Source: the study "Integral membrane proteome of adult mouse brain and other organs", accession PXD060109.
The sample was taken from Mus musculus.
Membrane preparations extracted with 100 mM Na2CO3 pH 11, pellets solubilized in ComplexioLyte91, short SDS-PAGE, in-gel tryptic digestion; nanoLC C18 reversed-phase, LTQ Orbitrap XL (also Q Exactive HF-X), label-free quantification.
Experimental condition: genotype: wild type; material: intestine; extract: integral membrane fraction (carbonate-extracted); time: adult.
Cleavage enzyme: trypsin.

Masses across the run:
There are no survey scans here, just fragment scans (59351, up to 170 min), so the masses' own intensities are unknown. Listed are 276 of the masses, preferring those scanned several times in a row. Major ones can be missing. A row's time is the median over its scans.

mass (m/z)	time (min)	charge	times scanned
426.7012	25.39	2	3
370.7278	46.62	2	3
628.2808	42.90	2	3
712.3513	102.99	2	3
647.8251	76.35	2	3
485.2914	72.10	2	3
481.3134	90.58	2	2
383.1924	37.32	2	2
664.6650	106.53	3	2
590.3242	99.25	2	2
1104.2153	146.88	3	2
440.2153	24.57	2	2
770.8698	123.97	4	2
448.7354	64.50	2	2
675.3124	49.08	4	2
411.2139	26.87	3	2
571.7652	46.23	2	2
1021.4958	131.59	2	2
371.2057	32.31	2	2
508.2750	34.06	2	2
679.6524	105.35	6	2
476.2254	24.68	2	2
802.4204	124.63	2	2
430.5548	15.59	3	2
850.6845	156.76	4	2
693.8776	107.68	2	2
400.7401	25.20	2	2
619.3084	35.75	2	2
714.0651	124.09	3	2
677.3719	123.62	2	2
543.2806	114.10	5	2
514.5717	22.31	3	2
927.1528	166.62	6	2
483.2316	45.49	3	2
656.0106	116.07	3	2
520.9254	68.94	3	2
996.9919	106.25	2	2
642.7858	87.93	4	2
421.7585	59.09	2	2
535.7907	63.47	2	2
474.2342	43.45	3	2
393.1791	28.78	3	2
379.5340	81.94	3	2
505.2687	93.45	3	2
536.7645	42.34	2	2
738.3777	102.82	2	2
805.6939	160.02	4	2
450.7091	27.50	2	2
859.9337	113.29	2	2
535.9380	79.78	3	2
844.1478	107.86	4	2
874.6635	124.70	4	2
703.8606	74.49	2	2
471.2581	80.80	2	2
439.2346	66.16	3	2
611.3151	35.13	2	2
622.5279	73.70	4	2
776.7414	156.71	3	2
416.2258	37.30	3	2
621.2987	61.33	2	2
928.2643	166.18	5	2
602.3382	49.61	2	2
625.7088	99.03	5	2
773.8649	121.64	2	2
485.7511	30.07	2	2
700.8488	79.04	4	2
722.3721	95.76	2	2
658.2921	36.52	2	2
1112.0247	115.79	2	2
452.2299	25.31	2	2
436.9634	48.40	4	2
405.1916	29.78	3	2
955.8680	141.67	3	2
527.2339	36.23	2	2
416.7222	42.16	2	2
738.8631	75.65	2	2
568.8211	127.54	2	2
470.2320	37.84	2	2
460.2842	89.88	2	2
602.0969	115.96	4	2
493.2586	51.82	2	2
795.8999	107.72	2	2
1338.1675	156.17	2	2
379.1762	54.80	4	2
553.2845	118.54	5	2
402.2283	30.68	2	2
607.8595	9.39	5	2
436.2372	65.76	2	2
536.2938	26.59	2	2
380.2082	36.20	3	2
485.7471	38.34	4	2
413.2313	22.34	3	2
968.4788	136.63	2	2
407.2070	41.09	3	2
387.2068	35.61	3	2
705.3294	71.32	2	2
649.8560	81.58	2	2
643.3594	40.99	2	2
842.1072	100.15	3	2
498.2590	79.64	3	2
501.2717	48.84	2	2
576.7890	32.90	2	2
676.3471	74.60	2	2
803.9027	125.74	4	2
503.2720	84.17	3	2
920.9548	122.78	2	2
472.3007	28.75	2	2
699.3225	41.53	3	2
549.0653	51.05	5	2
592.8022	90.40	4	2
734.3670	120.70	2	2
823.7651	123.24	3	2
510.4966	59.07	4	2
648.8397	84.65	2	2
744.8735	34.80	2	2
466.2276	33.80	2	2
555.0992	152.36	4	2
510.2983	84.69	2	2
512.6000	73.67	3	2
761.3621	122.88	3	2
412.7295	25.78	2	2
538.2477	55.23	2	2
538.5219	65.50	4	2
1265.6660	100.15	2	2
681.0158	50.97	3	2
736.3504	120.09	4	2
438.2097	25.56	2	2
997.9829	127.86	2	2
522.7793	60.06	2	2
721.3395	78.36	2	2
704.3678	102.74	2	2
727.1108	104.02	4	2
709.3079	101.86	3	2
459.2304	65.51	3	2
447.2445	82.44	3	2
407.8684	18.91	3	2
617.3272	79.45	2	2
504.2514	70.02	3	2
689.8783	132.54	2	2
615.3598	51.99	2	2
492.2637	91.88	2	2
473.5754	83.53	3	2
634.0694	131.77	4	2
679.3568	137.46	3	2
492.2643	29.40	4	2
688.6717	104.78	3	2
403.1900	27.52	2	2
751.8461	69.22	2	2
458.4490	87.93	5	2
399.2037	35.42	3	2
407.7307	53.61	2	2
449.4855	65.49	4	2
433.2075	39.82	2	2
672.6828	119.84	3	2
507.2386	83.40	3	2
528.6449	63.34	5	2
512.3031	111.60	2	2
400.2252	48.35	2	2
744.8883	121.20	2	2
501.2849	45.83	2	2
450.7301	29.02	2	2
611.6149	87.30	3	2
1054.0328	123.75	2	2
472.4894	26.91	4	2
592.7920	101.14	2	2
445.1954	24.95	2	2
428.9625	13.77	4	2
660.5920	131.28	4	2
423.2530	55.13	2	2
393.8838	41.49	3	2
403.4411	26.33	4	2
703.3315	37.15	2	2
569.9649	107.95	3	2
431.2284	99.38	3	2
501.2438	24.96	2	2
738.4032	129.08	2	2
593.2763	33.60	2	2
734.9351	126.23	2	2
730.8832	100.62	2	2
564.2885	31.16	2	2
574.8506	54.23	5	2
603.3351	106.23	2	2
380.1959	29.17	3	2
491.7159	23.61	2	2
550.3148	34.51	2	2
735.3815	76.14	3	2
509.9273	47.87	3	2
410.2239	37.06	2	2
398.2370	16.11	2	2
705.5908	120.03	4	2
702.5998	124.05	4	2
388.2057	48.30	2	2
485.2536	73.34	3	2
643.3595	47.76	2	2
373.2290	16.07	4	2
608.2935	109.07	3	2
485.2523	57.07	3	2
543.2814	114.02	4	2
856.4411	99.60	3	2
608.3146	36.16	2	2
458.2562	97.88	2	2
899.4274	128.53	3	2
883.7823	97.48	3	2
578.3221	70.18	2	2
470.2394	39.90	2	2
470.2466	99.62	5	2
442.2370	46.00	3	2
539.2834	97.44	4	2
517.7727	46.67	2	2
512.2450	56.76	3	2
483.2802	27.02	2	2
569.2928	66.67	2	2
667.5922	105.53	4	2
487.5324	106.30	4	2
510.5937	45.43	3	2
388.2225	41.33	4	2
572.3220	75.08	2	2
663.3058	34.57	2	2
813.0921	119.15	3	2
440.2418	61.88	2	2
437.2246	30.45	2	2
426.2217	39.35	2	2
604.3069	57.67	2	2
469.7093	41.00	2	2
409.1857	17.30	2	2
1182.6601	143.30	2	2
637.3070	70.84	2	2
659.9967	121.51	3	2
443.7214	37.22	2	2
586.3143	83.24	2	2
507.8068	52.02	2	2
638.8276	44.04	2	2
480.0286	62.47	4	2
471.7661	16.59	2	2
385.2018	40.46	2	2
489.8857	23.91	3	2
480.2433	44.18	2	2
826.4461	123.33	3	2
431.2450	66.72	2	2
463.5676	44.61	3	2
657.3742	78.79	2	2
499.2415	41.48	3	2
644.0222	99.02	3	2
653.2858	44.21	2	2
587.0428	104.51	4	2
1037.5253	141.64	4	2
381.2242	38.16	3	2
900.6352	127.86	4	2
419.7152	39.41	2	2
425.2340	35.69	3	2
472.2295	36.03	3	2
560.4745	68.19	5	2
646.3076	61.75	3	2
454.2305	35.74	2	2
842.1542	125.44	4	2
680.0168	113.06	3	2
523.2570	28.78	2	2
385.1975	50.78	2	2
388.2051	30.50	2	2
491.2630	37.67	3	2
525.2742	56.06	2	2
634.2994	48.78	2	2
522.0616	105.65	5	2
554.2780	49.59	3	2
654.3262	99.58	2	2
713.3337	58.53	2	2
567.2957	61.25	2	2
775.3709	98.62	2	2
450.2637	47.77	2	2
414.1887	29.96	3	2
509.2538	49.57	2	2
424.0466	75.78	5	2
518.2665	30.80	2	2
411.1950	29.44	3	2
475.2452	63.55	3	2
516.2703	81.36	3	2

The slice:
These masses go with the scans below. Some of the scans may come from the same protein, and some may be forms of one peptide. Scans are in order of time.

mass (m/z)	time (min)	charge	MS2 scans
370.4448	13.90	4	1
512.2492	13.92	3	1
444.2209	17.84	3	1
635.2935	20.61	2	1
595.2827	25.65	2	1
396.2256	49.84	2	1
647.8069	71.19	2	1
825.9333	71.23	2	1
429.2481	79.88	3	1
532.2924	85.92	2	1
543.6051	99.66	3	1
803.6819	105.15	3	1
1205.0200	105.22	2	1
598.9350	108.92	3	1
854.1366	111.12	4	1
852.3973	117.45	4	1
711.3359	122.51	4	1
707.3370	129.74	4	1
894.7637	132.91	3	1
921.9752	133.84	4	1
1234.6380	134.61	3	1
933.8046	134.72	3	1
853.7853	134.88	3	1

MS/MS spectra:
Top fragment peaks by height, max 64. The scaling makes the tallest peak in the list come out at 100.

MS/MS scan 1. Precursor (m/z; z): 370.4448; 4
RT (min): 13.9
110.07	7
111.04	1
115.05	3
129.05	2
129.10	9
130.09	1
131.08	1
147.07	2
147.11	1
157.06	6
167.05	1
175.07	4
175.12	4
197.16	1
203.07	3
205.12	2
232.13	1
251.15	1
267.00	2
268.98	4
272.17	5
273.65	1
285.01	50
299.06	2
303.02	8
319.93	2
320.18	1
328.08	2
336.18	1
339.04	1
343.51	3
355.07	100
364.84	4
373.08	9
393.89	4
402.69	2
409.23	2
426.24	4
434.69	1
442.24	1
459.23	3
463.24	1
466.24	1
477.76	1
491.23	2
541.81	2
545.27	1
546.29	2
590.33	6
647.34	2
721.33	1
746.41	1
Peak labels: {"immonium H": 110.07, "a2": 175.07, "y1": 175.12, "b2": 203.07, "y3++": 205.12, "y2": 272.17, "y4++": 273.65, "y11++++": 319.93, "y11++++ iso1": 320.18, "y10+++": 393.89, "y3": 409.23, "y11+++": 426.24, "y7++": 442.24, "y8++": 477.76, "y9++": 541.81, "y4": 546.29, "y10++": 590.33, "y5": 647.34, "y6": 746.41}
Rank 1: SDPPKAHVTHHPR [0.99]

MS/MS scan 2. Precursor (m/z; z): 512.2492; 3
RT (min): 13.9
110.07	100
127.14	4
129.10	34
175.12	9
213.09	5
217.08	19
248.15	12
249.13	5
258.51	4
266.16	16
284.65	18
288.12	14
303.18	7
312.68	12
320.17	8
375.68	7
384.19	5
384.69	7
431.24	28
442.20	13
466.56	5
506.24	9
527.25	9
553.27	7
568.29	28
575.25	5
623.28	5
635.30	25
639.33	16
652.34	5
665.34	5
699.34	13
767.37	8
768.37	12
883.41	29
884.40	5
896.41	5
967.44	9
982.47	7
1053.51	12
Peak labels: {"immonium H": 110.07, "y1": 175.12, "int. SE": 217.08, "b2-H2O": 248.15, "b2-NH3": 249.13, "b2": 266.16, "y4++": 284.65, "int. SEA": 288.12, "y2": 303.18, "y5++": 320.17, "y6-H2O++": 375.68, "b7++": 384.19, "y6++": 384.69, "y3": 431.24, "y7++": 442.20, "y12+++": 466.56, "p-H2O+++": 506.24, "y9++": 527.25, "b5": 553.27, "y4": 568.29, "y11++": 635.30, "y5": 639.33, "b6": 652.34, "y12++": 699.34, "b7": 767.37, "y6": 768.37, "y7": 883.41, "b8": 896.41, "b9": 967.44, "y8": 982.47, "y9": 1053.51}
Rank 1: HKSEAVDEAHQQR [0.99]

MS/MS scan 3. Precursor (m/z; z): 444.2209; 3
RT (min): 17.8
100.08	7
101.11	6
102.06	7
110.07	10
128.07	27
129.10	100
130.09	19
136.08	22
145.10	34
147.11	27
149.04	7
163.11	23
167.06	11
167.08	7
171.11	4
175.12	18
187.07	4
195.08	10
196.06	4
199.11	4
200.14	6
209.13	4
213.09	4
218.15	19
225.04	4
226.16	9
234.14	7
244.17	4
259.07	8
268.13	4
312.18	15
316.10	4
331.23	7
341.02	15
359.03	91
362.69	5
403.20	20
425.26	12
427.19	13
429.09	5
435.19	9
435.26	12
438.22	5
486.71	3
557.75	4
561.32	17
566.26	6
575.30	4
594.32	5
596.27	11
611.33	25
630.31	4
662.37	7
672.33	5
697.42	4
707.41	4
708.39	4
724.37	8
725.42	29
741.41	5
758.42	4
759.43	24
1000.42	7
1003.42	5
Peak labels: {"immonium K": 101.11, "immonium E": 102.06, "y1-H2O": 129.10, "y1-NH3": 130.09, "y1": 147.11, "b2": 200.14, "y2": 218.15, "y3": 331.23, "b8-H2O++": 427.19, "p-H2O+++": 438.22, "y10-NH3++": 557.75, "y10++": 566.26, "y5": 575.30, "y11++": 630.31, "y6": 672.33, "b9": 1000.42, "y9": 1003.42}
Rank 1: AKKDDTD[-18.0106]DEIAK [0.25] or AKKDD[-18.0106]TDDEIAK [0.25] or AKKD[-18.0106]DTDDEIAK [0.25] or AKKDDT[-18.0106]DDEIAK [0.15]
The doubt is over which residue is modified.

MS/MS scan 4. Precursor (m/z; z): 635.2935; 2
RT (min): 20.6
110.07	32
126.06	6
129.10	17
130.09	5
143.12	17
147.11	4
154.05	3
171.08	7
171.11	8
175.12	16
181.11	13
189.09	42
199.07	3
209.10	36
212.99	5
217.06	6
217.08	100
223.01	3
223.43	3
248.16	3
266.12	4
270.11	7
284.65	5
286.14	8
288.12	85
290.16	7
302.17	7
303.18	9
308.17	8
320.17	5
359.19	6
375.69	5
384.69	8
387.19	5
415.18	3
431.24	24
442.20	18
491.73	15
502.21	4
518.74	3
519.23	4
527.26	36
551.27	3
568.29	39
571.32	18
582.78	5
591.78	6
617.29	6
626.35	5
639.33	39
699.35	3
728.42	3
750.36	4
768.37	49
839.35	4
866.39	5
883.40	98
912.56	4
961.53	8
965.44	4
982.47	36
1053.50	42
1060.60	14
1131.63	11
Against scan 2, this peptide measures about 265.15 Da lighter. The peaks in common include scan 2's y5++, y6, y6++, y7, y7++, y8, y9 and y9++. Moved by the same mass: scan 2's b5 to 288.12 (b3 here), b6 to 387.19 (b4 here), b7 to 502.21 (b5 here).
Peak labels: {"immonium H": 110.07, "int. AV-CO": 143.12, "int. AV": 171.11, "y1": 175.12, "int. AH-CO": 181.11, "a2": 189.09, "b2-H2O": 199.07, "int. AH": 209.10, "b2": 217.08, "int. HQ": 266.12, "b3-H2O": 270.11, "int. AVD": 286.14, "b3": 288.12, "y2": 303.18, "y5++": 320.17, "a4": 359.19, "y6-H2O++": 375.69, "y6++": 384.69, "b4": 387.19, "int. EAVD": 415.18, "y3": 431.24, "y7++": 442.20, "y8++": 491.73, "b5": 502.21, "y9-NH3++": 518.74, "y9++": 527.26, "y4-NH3": 551.27, "y4": 568.29, "y10-H2O++": 582.78, "y10++": 591.78, "y5": 639.33, "y6-H2O": 750.36, "y6": 768.37, "b8": 839.35, "y7": 883.40, "y8-NH3": 965.44, "y8": 982.47, "y9": 1053.50}
Rank 1: SEAVDEAHQQR [0.99]

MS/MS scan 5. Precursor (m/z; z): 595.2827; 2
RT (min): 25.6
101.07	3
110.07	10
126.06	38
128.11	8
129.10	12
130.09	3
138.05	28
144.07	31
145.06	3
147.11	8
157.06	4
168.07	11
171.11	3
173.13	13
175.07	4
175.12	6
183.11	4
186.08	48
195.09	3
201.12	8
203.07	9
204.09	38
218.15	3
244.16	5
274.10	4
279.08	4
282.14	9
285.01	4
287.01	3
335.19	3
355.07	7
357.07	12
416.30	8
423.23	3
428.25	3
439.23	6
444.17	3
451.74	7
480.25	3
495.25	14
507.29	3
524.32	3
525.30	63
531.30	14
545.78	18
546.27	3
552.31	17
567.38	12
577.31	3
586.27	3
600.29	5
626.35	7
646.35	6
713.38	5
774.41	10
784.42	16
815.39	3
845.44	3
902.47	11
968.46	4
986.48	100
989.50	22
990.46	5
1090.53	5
Peak labels: {"y1-H2O": 129.10, "y1-NH3": 130.09, "ox HexNAc fragment": 138.05, "ox HexNAc fragment": 144.07, "y1": 147.11, "ox HexNAc-2H2O": 168.07, "a2": 175.07, "ox HexNAc-H2O": 186.08, "b2": 203.07, "ox HexNAc": 204.09, "y2": 244.16, "b3": 274.10, "int. PPS": 282.14, "y4": 428.25, "b5-H2O": 444.17, "y5-H2O": 507.29, "y5": 525.30, "y6": 626.35, "y7": 713.38, "y8": 784.42, "Y0": 986.48}
Rank 1: SDASTPPSPK with O-linked sugar of composition HexNAc1 (+203.079 Da); the site is not settled [0.90]

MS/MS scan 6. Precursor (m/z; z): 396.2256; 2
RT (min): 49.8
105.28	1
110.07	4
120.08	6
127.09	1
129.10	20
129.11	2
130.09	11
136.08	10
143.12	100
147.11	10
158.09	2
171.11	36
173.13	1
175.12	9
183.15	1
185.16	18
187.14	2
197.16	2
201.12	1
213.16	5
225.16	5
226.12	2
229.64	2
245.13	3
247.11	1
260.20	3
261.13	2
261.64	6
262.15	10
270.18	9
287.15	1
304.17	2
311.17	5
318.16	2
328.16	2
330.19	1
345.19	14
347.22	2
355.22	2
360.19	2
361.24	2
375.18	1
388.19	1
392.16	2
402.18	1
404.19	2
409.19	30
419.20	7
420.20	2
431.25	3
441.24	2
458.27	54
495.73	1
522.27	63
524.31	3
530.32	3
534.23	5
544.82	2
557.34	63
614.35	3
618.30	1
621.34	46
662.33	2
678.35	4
Peak labels: {"immonium R": 129.11, "a2": 143.12, "y1-NH3": 158.09, "b2": 171.11, "y1": 175.12, "int. LV-CO": 185.16, "int. LV": 213.16, "y4-CH4SO++": 229.64, "y2-NH3": 245.13, "int. LM[+15.9949]": 261.13, "y4++": 261.64, "y2": 262.15, "b3": 270.18, "y5++": 311.17, "y3-CH4SO": 345.19, "int. VLM[+15.9949]": 360.19, "y3-NH3": 392.16, "y3": 409.19, "y4-CH4SO": 458.27, "y4": 522.27, "y5-CH4SO": 557.34, "y5": 621.34}
Rank 1: GLVLM[+15.9949]SR [0.99]
Likely co-fragmented peptide: RFDDKYTLK (3+, m/z 395.88): y1 147.11, y2 260.20, b2 304.17, y3 361.24, b3 419.20, y4 524.31, b4 534.23, b5 662.33

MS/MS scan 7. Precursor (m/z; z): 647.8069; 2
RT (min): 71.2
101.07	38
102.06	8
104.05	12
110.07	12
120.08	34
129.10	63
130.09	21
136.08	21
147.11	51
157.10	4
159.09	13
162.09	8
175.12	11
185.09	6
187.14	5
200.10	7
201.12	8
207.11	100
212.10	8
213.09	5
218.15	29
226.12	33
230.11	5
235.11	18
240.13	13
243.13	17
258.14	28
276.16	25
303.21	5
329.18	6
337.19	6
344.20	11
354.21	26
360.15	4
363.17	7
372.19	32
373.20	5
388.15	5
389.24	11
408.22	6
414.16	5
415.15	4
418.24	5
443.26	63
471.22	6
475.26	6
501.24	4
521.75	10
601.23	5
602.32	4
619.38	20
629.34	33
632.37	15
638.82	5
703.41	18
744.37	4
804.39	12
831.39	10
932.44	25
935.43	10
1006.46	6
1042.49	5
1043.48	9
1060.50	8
Peak labels: {"immonium Q": 101.07, "immonium F": 120.08, "immonium W": 159.09, "y2-NH3": 201.12, "a2": 207.11, "y2": 218.15, "b2": 235.11, "y3-NH3": 329.18, "int. PQK": 354.21, "b3": 363.17, "y4": 443.26, "y9-H2O++": 521.75, "y5": 629.34, "y6": 744.37, "y7": 831.39, "y8": 932.44, "y9-H2O": 1042.49, "y9-NH3": 1043.48, "y9": 1060.50}
Rank 1: SFQTSDWPQKA [0.99]

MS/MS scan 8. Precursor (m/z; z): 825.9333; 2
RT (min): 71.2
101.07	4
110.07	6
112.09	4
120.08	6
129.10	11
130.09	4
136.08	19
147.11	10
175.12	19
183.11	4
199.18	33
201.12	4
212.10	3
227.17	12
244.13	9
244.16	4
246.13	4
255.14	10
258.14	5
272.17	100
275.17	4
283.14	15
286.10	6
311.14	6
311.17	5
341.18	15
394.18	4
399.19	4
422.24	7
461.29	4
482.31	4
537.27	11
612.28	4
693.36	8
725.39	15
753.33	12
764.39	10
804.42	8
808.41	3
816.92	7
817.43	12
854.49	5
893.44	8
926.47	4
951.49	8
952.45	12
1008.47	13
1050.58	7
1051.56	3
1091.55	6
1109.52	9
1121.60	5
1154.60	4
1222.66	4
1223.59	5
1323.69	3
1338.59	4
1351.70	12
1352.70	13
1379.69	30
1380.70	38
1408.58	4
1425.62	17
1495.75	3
Peak labels: {"immonium R-NH3": 112.09, "immonium F": 120.08, "immonium Y": 136.08, "y1": 175.12, "y2-NH3": 255.14, "int. AVS": 258.14, "y2": 272.17, "a2": 283.14, "b2": 311.14, "b3-H2O": 394.18, "y7": 725.39, "p-H2O++": 816.92, "p-NH3++": 817.43, "b8": 926.47, "y11-NH3": 1121.60, "y12-NH3": 1222.66, "y13-NH3": 1323.69, "a13": 1351.70, "a13 iso1": 1352.70, "b13": 1379.69, "b13 iso1": 1380.70}
Rank 1: YFTTAVSRPGLGEPR [0.90]

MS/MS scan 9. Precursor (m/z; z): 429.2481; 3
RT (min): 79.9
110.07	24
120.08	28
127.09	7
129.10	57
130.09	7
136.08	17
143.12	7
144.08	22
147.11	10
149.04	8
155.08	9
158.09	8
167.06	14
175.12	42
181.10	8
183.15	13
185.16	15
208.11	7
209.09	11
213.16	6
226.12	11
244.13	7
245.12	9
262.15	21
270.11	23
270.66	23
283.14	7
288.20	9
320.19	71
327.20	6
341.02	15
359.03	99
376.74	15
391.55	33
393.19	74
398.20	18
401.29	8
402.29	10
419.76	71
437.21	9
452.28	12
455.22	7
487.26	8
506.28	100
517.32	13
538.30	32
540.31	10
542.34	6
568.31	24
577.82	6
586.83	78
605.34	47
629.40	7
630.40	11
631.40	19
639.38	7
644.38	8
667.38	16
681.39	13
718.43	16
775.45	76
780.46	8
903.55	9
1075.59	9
Peak labels: {"int. PG-CO": 127.09, "int. PG": 155.08, "y1-NH3": 158.09, "y1": 175.12, "a2": 183.15, "int. LV-CO": 185.16, "int. LV": 213.16, "int. DK": 244.13, "y2-NH3": 245.12, "y2": 262.15, "int. PGD": 270.11, "y11+++": 391.55, "y3": 393.19, "int. PGDK": 398.20, "y8++": 452.28, "int. PGDKG": 455.22, "y4": 506.28, "y10++": 538.30, "a6": 540.31, "b6": 568.31, "y11-H2O++": 577.82, "y11++": 586.83, "y5": 605.34, "b7": 681.39, "y6": 718.43, "y7": 775.45, "b8": 780.46, "y8": 903.55, "y10": 1075.59}
Rank 1: LPGDKGLVLMSR [0.99]

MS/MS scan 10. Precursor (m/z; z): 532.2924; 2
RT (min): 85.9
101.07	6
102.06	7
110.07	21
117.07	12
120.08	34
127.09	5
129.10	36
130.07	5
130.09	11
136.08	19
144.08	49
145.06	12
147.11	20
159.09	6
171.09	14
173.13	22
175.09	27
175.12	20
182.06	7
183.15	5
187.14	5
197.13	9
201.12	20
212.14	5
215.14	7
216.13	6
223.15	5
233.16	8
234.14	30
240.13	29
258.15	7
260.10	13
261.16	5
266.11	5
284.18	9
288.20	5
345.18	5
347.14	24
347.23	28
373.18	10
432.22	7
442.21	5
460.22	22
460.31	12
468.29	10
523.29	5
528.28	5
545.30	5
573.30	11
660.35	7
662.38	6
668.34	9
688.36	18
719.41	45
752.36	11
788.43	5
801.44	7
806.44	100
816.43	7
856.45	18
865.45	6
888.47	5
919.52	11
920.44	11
Peak labels: {"a2": 117.07, "y1-H2O": 129.10, "y1-NH3": 130.09, "b2": 145.06, "y1": 147.11, "immonium W": 159.09, "y2-H2O": 216.13, "y2": 234.14, "b3-H2O": 240.13, "b3": 258.15, "b4": 345.18, "int. SGW[+15.9949]": 347.14, "y3": 347.23, "int. GW[+15.9949]I": 373.18, "int. LSGW[+15.9949]": 460.22, "y4": 460.31, "p-H2O++": 523.29, "y5": 662.38, "y6": 719.41, "y7-H2O": 788.43, "y7": 806.44, "y8": 919.52}
Rank 1: GSLSGW[+15.9949]ILSK [0.90]

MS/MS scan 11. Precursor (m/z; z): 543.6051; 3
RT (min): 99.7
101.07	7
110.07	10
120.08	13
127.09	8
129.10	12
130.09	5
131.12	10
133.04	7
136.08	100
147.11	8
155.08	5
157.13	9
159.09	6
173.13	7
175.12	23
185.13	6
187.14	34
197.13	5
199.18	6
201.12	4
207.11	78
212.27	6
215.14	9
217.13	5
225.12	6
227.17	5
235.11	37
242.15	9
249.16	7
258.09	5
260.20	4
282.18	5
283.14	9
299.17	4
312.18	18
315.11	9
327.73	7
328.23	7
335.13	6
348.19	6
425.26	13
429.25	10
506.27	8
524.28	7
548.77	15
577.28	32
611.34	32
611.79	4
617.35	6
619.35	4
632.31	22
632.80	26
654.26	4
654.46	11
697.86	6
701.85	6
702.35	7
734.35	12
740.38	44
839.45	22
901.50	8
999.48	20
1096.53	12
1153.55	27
Peak labels: {"immonium Q": 101.07, "immonium H": 110.07, "int. GP-CO": 127.09, "immonium C(cam)": 133.04, "immonium Y": 136.08, "int. GP": 155.08, "immonium W": 159.09, "y1": 175.12, "a2": 207.11, "b2": 235.11, "int. LQ": 242.15, "int. PC[+57.0215]": 258.09, "int. QGP": 283.14, "int. LQG": 299.17, "y2": 312.18, "int. GPC[+57.0215]": 315.11, "b3": 348.19, "y3": 425.26, "y8++": 548.77, "y9++": 577.28, "y4": 611.34, "y10-H2O++": 632.31, "y10-NH3++": 632.80, "y11++": 697.86, "y5": 740.38, "y6": 839.45, "y7": 999.48, "y8": 1096.53, "y9": 1153.55}
Rank 1: AYLQGPC[+57.0215]VEWLHR [0.99]

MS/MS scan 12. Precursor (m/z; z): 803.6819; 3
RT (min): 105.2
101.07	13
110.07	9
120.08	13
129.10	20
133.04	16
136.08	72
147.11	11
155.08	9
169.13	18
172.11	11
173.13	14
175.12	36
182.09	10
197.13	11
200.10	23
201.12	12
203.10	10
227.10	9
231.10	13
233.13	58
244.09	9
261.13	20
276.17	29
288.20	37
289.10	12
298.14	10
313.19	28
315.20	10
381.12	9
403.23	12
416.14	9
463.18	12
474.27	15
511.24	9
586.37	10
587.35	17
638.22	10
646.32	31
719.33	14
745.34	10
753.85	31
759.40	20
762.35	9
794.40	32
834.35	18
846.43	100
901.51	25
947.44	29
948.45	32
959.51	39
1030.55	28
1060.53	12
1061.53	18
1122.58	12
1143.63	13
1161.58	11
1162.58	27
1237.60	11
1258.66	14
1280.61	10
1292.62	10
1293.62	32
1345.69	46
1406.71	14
Peak labels: {"immonium Q": 101.07, "immonium C(cam)": 133.04, "immonium Y": 136.08, "y1": 175.12, "y2": 288.20, "b3": 381.12, "y3": 403.23, "int. DGQD": 416.14, "b5": 638.22, "y5": 646.32, "y6": 759.40, "y7": 846.43, "y8": 959.51, "y9": 1122.58, "y10": 1237.60}
Rank 1: GYC[+57.0215]QEAYDGQDYISLNEDLR [0.99]
Likely co-fragmented peptide: QAIMTILDQEADTR (2+, m/z 802.90): b2 200.10, y2 276.17, b3 313.19, y6 719.33, y8 947.44, y9 1060.53, y10 1161.58, y11 1292.62

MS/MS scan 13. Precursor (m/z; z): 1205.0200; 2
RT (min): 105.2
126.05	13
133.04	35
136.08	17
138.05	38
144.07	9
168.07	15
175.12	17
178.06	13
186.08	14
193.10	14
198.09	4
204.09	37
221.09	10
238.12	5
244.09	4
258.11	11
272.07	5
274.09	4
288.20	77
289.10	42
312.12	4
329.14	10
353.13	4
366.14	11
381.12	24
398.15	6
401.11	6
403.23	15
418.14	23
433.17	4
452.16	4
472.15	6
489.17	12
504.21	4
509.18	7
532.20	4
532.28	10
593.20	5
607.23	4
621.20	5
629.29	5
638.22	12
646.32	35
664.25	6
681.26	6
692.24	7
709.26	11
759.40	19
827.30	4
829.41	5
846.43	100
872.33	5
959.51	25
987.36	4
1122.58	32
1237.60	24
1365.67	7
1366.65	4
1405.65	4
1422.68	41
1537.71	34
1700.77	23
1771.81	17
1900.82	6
Same neutral mass as scan 12, at another charge and at about the same time. Shared peaks include scan 12's y2, y3, y5, y6, y7, y8, y9 and y10.
Peak labels: {"immonium C(cam)": 133.04, "immonium Y": 136.08, "y1": 175.12, "a2": 193.10, "b2": 221.09, "int. QD": 244.09, "int. QE": 258.11, "y2": 288.20, "int. C[+57.0215]Q": 289.10, "int. QEA": 329.14, "a3": 353.13, "b3": 381.12, "y3": 403.23, "int. C[+57.0215]QE": 418.14, "int. YC[+57.0215]Q": 452.16, "int. C[+57.0215]QEA": 489.17, "b4": 509.18, "b5-NH3": 621.20, "y5-NH3": 629.29, "b5": 638.22, "y5": 646.32, "a6": 681.26, "b6-NH3": 692.24, "b6": 709.26, "y6": 759.40, "y7-NH3": 829.41, "y7": 846.43, "b7": 872.33, "y8": 959.51, "b8": 987.36, "y9": 1122.58, "y10": 1237.60, "y11": 1365.67, "y12-NH3": 1405.65, "y12": 1422.68, "y13": 1537.71, "y14": 1700.77, "y15": 1771.81}
Rank 1: GYC[+57.0215]QEAYDGQDYISLNEDLR [0.99]

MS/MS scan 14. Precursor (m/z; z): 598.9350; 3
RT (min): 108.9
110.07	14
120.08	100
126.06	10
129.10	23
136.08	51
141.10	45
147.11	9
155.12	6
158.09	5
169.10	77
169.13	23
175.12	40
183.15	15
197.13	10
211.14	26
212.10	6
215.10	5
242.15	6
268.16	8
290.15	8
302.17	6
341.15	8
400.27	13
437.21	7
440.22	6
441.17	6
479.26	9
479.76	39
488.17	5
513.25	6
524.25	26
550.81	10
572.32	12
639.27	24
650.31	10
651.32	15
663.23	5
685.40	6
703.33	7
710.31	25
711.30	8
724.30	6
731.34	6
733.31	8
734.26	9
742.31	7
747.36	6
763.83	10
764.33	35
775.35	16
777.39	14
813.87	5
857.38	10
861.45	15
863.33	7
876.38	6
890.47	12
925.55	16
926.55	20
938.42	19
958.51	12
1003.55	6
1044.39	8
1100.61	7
Peak labels: {"immonium F": 120.08, "immonium Y": 136.08, "a2": 141.10, "y1-NH3": 158.09, "b2": 169.10, "int. PV-CO": 169.13, "y1": 175.12, "int. PV": 197.13, "b3": 268.16, "y2": 290.15, "y3": 437.21, "y7++": 441.17, "y4": 524.25, "y5": 663.23, "y6": 734.26, "y13++": 764.33, "y7-H2O": 863.33, "y8": 1044.39}
Rank 1: APVPTGEVYFADSFDR, carrying an aluminium ion in place of three protons (+23.958 Da) at an undetermined site [0.90]

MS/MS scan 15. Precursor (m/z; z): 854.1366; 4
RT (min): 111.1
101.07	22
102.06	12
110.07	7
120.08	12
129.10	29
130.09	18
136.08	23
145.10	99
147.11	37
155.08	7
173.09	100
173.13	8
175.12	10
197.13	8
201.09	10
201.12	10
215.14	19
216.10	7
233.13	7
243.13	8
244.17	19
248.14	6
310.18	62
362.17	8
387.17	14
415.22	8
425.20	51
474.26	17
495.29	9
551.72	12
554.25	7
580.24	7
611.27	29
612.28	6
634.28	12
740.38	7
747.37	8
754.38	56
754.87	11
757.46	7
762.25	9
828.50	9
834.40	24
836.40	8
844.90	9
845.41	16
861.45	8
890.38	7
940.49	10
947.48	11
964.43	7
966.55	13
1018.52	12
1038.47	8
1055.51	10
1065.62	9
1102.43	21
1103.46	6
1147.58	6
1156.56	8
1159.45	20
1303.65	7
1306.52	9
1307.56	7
Peak labels: {"immonium Q": 101.07, "immonium E": 102.06, "immonium H": 110.07, "immonium F": 120.08, "y1-H2O": 129.10, "y1-NH3": 130.09, "immonium Y": 136.08, "a2": 145.10, "y1": 147.11, "b2-H2O": 155.08, "b2": 173.09, "int. LS-CO": 173.13, "int. TI-H2O": 197.13, "int. AE": 201.09, "int. LS": 201.12, "int. TI": 215.14, "int. EL": 243.13, "y2": 310.18, "int. TPY": 362.17, "b4": 415.22, "y3": 425.20, "y9++": 551.72, "y4": 554.25, "y5": 611.27, "y6": 762.25, "y9": 1102.43, "b20++": 1156.56, "y10": 1159.45, "y11": 1306.52}
Rank 1: TAELSLDQFHDKTPYTIM[+15.9949]FGPDKC[+47.9847]GEDYK [0.35]

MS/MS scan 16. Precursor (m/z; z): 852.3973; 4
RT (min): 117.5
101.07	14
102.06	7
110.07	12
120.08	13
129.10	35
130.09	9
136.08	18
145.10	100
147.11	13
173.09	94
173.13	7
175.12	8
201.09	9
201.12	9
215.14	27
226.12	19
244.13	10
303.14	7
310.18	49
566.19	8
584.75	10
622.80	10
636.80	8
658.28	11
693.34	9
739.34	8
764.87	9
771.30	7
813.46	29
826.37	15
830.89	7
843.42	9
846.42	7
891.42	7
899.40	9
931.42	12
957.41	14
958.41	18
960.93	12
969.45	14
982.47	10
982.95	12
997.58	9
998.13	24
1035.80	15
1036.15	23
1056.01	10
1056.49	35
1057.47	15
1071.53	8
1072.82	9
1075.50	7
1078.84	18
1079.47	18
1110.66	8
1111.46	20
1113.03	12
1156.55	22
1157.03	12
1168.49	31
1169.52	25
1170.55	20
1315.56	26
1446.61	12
Peak labels: {"immonium Q": 101.07, "immonium E": 102.06, "immonium H": 110.07, "immonium F": 120.08, "y1-H2O": 129.10, "y1-NH3": 130.09, "immonium Y": 136.08, "a2": 145.10, "y1": 147.11, "b2": 173.09, "int. LS-CO": 173.13, "int. AE": 201.09, "int. LS": 201.12, "int. TI": 215.14, "int. DK": 244.13, "y2": 310.18, "y10++": 584.75, "y11++": 658.28, "b12++": 693.34, "y6": 771.30, "y7": 899.40, "y23+++": 931.42, "y16++": 960.93, "y25+++": 998.13, "y26+++": 1035.80, "y18++": 1075.50, "y27+++": 1078.84, "y9": 1111.46, "y10": 1168.49, "y11": 1315.56, "y12": 1446.61}
Rank 1: TAELSLDQFHDKTPYTIMFGPDKC[+57.0215]GEDYK [0.99]

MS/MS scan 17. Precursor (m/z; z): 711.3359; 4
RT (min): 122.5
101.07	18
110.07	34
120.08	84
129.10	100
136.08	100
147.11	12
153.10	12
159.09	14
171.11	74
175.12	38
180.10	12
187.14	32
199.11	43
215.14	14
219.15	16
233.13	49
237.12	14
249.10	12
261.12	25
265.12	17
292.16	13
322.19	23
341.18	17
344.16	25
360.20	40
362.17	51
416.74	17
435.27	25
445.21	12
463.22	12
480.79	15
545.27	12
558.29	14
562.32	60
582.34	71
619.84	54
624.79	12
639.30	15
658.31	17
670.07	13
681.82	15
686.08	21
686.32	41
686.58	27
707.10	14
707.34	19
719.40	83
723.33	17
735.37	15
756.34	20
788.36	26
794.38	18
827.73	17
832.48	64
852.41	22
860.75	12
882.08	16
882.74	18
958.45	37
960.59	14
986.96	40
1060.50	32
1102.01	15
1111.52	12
Peak labels: {"immonium H": 110.07, "immonium F": 120.08, "immonium Y": 136.08, "a2": 171.11, "y1": 175.12, "int. TI-CO": 187.14, "b2": 199.11, "int. TI": 215.14, "int. PY-CO": 233.13, "int. YT-CO": 237.12, "int. PY": 261.12, "int. YT": 265.12, "int. YK": 292.16, "y2": 322.19, "int. PDK": 341.18, "b3-H2O": 344.16, "y5++": 360.20, "b3": 362.17, "y6++": 416.74, "y3": 435.27, "b4-H2O": 445.21, "b4": 463.22, "y7++": 480.79, "b5-H2O": 558.29, "y8++": 562.32, "y4": 582.34, "y9++": 619.84, "y15+++": 639.30, "y16+++": 658.31, "y22++++": 686.08, "y22++++ iso1": 686.32, "y22++++ iso2": 686.58, "y17+++": 707.34, "y5": 719.40, "b6": 723.33, "y18+++": 756.34, "y12++": 788.36, "y20+++": 827.73, "y6": 832.48, "y13++": 852.41, "y21+++": 882.08, "y15++": 958.45, "y7": 960.59, "y16++": 986.96, "y17++": 1060.50}
Rank 1: TPYTIM[+15.9949]FGPDKC[+47.9847]GEDYKLHFIFR [0.85]

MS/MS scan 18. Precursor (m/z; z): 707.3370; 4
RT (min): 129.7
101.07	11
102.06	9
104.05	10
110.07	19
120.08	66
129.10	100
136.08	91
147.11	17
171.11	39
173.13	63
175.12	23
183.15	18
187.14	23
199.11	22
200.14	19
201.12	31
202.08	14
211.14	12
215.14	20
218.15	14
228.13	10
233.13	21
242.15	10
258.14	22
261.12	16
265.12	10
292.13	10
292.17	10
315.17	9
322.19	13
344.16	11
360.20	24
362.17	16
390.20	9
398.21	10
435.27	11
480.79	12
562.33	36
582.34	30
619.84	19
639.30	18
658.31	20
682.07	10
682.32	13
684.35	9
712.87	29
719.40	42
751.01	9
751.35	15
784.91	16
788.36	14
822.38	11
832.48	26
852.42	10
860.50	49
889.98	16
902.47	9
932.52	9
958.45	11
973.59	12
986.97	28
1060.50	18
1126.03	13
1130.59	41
Relative to scan 17, the neutral mass is about 16.00 Da lighter. Shared peaks include that scan's y9++, y12++, y13++, y15++, y15+++, y16++, y16+++ and y17++. Shifted by that mass, divided by the ion's charge: that scan's y18+++ to 751.01, y20+++ to 822.38, y22++++ to 682.07.
Peak labels: {"immonium E": 102.06, "immonium M": 104.05, "immonium H": 110.07, "immonium F": 120.08, "immonium Y": 136.08, "a2": 171.11, "y1": 175.12, "int. TI-CO": 187.14, "b2": 199.11, "int. TI": 215.14, "int. PY-CO": 233.13, "int. PY": 261.12, "int. YT": 265.12, "int. YK": 292.17, "y2": 322.19, "b3-H2O": 344.16, "b3": 362.17, "int. GPDK": 398.21, "y3": 435.27, "y7++": 480.79, "y8++": 562.33, "y4": 582.34, "y9++": 619.84, "y15+++": 639.30, "y16+++": 658.31, "y22++++": 682.07, "y22++++ iso1": 682.32, "y10++": 684.35, "y11++": 712.87, "y5": 719.40, "y18+++": 751.01, "y18+++ iso1": 751.35, "y12++": 788.36, "y20+++": 822.38, "y6": 832.48, "y13++": 852.42, "y15++": 958.45, "y16++": 986.97, "y17++": 1060.50, "y18++": 1126.03}
Rank 1: TPYTIMFGPDKC[+47.9847]GEDYKLHFIFR [0.90]

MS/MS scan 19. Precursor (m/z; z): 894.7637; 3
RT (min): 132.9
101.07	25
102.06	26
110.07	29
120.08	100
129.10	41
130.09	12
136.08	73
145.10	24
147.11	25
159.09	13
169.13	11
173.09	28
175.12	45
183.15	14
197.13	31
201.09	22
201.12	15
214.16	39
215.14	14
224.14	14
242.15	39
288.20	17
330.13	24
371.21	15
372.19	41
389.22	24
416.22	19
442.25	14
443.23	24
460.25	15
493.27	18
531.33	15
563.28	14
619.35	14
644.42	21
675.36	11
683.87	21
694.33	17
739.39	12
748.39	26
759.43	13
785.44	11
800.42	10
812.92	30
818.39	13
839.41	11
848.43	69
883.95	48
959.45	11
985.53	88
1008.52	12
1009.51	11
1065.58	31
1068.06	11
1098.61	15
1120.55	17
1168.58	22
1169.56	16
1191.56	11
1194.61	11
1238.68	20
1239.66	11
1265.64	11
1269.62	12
Peak labels: {"immonium Q": 101.07, "a1": 102.06, "immonium H": 110.07, "immonium F": 120.08, "y1-H2O": 129.10, "y1-NH3": 130.09, "immonium Y": 136.08, "y1": 147.11, "a2": 173.09, "b2": 201.09, "b3": 330.13, "y4": 416.22, "y5": 563.28, "y6": 694.33, "y19++": 1120.55, "y10": 1168.58, "y11": 1269.62}
Rank 1: T[+27.9949]AELSLDQFHDKTPYTIMFGPDK [0.20] or [+27.9949]-TAELSLDQFHDKTPYTIMFGPDK [0.10]
The doubt is over which residue is modified.

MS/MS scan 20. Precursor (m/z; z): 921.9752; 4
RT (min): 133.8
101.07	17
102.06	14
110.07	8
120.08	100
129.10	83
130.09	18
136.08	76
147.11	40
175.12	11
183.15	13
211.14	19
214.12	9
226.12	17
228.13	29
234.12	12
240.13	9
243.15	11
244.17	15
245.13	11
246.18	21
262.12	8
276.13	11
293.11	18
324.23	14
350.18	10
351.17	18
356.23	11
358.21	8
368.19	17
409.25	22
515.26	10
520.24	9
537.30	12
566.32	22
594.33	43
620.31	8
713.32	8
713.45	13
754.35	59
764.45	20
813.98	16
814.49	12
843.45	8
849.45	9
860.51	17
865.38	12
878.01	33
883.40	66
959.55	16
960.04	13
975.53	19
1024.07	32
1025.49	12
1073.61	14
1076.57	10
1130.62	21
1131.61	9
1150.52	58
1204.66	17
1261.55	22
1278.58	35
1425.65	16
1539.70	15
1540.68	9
Peak labels: {"immonium Q": 101.07, "immonium E": 102.06, "immonium F": 120.08, "y1-H2O": 129.10, "y1-NH3": 130.09, "immonium Y": 136.08, "y1": 147.11, "int. PL-CO": 183.15, "int. PL": 211.14, "int. VN": 214.12, "b2": 228.13, "int. NF-CO": 234.12, "int. NK": 243.15, "int. PF": 245.13, "y2": 246.18, "int. NF": 262.12, "int. FQ": 276.13, "int. YE": 293.11, "int. PLI": 324.23, "b3": 356.23, "int. PFL": 358.21, "y3": 409.25, "int. VQYE": 520.24, "y5": 537.30, "y6": 594.33, "int. PFLFD": 620.31, "y13++": 713.32, "y7": 754.35, "b13++": 764.45, "b14++": 813.98, "b7": 860.51, "y8-H2O": 865.38, "b15++": 878.01, "y8": 883.40, "b16++": 959.55, "b8": 975.53, "b17++": 1024.07, "b18++": 1073.61, "b9": 1076.57, "b19++": 1130.62, "y11": 1150.52, "b10": 1204.66, "y12-NH3": 1261.55, "y12": 1278.58, "y13": 1425.65, "y14": 1539.70}
Rank 1: LNKPFLFDTKPLIVQYEVNFQN[-17.0265]GIEC[+57.0215]GGAYVK [0.70]

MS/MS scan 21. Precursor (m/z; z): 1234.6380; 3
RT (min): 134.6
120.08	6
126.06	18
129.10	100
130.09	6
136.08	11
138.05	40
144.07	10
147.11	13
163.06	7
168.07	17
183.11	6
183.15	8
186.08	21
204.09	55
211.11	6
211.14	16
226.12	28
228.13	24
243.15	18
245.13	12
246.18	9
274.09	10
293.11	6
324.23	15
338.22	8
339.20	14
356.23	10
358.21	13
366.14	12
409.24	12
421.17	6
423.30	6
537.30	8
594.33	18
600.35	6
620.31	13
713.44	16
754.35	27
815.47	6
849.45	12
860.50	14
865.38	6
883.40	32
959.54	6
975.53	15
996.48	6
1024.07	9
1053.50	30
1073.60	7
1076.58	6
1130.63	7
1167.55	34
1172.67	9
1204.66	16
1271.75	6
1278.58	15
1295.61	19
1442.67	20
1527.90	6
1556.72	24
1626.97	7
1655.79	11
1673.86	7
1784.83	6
Peak labels: {"immonium F": 120.08, "y1-H2O": 129.10, "y1-NH3": 130.09, "immonium Y": 136.08, "y1": 147.11, "int. PL-CO": 183.15, "b2-NH3": 211.11, "int. PL": 211.14, "b2": 228.13, "int. NK": 243.15, "int. PF": 245.13, "y2": 246.18, "int. YE": 293.11, "int. PLI": 324.23, "b3-H2O": 338.22, "b3-NH3": 339.20, "b3": 356.23, "int. PFL": 358.21, "y3": 409.24, "int. QYE": 421.17, "int. PLIV": 423.30, "y5": 537.30, "y6": 594.33, "b5": 600.35, "int. PFLFD": 620.31, "b6": 713.44, "y7": 754.35, "b7": 860.50, "y8-H2O": 865.38, "y8": 883.40, "b16++": 959.54, "b8": 975.53, "y9": 996.48, "b17++": 1024.07, "y10": 1053.50, "b18++": 1073.60, "b9": 1076.58, "b19++": 1130.63, "y11": 1167.55, "b10": 1204.66, "y12-NH3": 1278.58, "y12": 1295.61, "y13": 1442.67, "b13": 1527.90, "y14": 1556.72, "b14": 1626.97, "y15": 1655.79, "y29++": 1673.86, "y16": 1784.83}
Rank 1: LNKPFLFDTKPLIVQYEVNFQNGIEC[+57.0215]GGAYVK [0.99]

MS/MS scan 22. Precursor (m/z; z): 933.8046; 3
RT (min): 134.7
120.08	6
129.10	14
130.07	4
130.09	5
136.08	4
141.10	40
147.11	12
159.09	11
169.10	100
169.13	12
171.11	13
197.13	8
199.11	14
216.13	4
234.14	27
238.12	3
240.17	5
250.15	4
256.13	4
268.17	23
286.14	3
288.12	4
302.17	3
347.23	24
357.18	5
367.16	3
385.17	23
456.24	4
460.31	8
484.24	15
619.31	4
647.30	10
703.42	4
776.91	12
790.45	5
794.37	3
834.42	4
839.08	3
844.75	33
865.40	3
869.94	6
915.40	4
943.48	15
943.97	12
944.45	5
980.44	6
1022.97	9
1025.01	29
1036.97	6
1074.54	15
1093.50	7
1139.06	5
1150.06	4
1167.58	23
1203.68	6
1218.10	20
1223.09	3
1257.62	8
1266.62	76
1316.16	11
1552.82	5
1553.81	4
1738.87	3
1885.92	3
Relative to scan 14, the neutral mass is about 1004.61 Da heavier. Shared peaks include scan 14's b2 and b3. Shifted by that mass, divided by the ion's charge: scan 14's y6 to 1738.87 (y16 here), y7++ to 943.48 (y17++ here), y13++ to 1266.62 (y23++ here).
Peak labels: {"immonium F": 120.08, "y1-H2O": 129.10, "y1-NH3": 130.09, "immonium Y": 136.08, "a2": 141.10, "y1": 147.11, "immonium W": 159.09, "b2": 169.10, "int. PV-CO": 169.13, "int. PT-CO": 171.11, "int. PV": 197.13, "int. PT": 199.11, "y2-H2O": 216.13, "y2": 234.14, "int. PTG-H2O": 238.12, "a3": 240.17, "b3-H2O": 250.15, "int. PTG": 256.13, "b3": 268.17, "int. GEV": 286.14, "int. TGE": 288.12, "y3": 347.23, "int. PTGE": 385.17, "y4": 460.31, "int. PTGEV": 484.24, "int. PTGEVY": 647.30, "y6": 703.42, "y14++": 776.91, "y7": 790.45, "y15++": 834.42, "y23+++": 844.75, "y16++": 869.94, "y17++": 943.48, "y18++": 1025.01, "y19++": 1074.54, "y20++": 1139.06, "y21++": 1167.58, "y11": 1203.68, "y22++": 1218.10, "y23-H2O++": 1257.62, "y23++": 1266.62, "y24++": 1316.16, "y14": 1552.82, "y16": 1738.87}
Rank 1: APVPTGEVYFADSFDRGSLSGWILSK [0.99]

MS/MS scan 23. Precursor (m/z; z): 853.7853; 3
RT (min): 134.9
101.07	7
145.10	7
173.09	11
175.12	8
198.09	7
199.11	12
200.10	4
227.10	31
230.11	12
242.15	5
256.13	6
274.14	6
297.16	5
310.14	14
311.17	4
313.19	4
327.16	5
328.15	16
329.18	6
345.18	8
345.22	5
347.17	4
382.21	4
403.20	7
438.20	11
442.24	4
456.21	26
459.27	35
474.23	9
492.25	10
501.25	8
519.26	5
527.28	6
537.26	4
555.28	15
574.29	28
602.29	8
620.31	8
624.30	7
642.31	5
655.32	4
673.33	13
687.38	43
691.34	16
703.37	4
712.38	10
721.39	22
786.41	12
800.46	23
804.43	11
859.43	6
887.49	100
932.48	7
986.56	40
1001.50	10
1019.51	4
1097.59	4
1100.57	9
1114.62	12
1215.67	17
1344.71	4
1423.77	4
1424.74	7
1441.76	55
Peak labels: -
Rank 1: unidentified

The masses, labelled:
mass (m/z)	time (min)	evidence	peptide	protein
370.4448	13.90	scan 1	SDPPKAHVTHHPR	H2-T23
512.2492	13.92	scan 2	HKSEAVDEAHQQR	H2-T23
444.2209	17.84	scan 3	AKKDDTD[-18.0106]DEIAK (site uncertain)	Canx
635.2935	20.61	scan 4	SEAVDEAHQQR	H2-T23
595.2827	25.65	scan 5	SDASTPPSPK + O-linked sugar of composition HexNAc1 (+203.079 Da) (site open)	Canx
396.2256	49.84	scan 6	GLVLM[+15.9949]SR	Canx
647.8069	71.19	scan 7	SFQTSDWPQKA	H2-T23
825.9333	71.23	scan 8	YFTTAVSRPGLGEPR	H2-T23
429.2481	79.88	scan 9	LPGDKGLVLMSR	Canx
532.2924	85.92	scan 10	GSLSGW[+15.9949]ILSK	Canx
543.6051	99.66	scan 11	AYLQGPC[+57.0215]VEWLHR	H2-T23
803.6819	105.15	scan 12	GYC[+57.0215]QEAYDGQDYISLNEDLR	H2-T23
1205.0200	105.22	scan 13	GYC[+57.0215]QEAYDGQDYISLNEDLR	H2-T23
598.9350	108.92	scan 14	APVPTGEVYFADSFDR and an aluminium ion in place of three protons (+23.958 Da), position not fixed by the fragments	Canx
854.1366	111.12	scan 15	TAELSLDQFHDKTPYTIM[+15.9949]FGPDKC[+47.9847]GEDYK (only a guess)	Canx, if the peptide is right
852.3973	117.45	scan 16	TAELSLDQFHDKTPYTIMFGPDKC[+57.0215]GEDYK	Canx
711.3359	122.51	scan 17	TPYTIM[+15.9949]FGPDKC[+47.9847]GEDYKLHFIFR	Canx
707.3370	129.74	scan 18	TPYTIMFGPDKC[+47.9847]GEDYKLHFIFR	Canx
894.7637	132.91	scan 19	T[+27.9949]AELSLDQFHDKTPYTIMFGPDK (only a guess)	Canx, if the peptide is right
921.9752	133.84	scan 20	LNKPFLFDTKPLIVQYEVNFQN[-17.0265]GIEC[+57.0215]GGAYVK (uncertain)	Canx, if the peptide is right
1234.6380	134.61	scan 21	LNKPFLFDTKPLIVQYEVNFQNGIEC[+57.0215]GGAYVK	Canx
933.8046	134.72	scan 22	APVPTGEVYFADSFDRGSLSGWILSK	Canx
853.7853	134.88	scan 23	unknown	-

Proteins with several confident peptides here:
- Scans 1, 2, 4, 7, 8, 11, 12 and 13: 7 peptides of H-2 class I histocompatibility antigen, D-37 alpha chain (H2-T23, P06339). These scans cover residues 27-41, 132-151, 165-190, 202-214 and 347-357 of its 357 residues.
- Scans 3, 5, 6, 9, 10, 14, 16, 17, 18, 21 and 22: 10 peptides of Calnexin (Canx, P35564). These scans cover residues 49-58, 63-100, 115-126, 136-167 and 172-206 of its 591 residues. Scans 15, 19 and 20 may belong here too.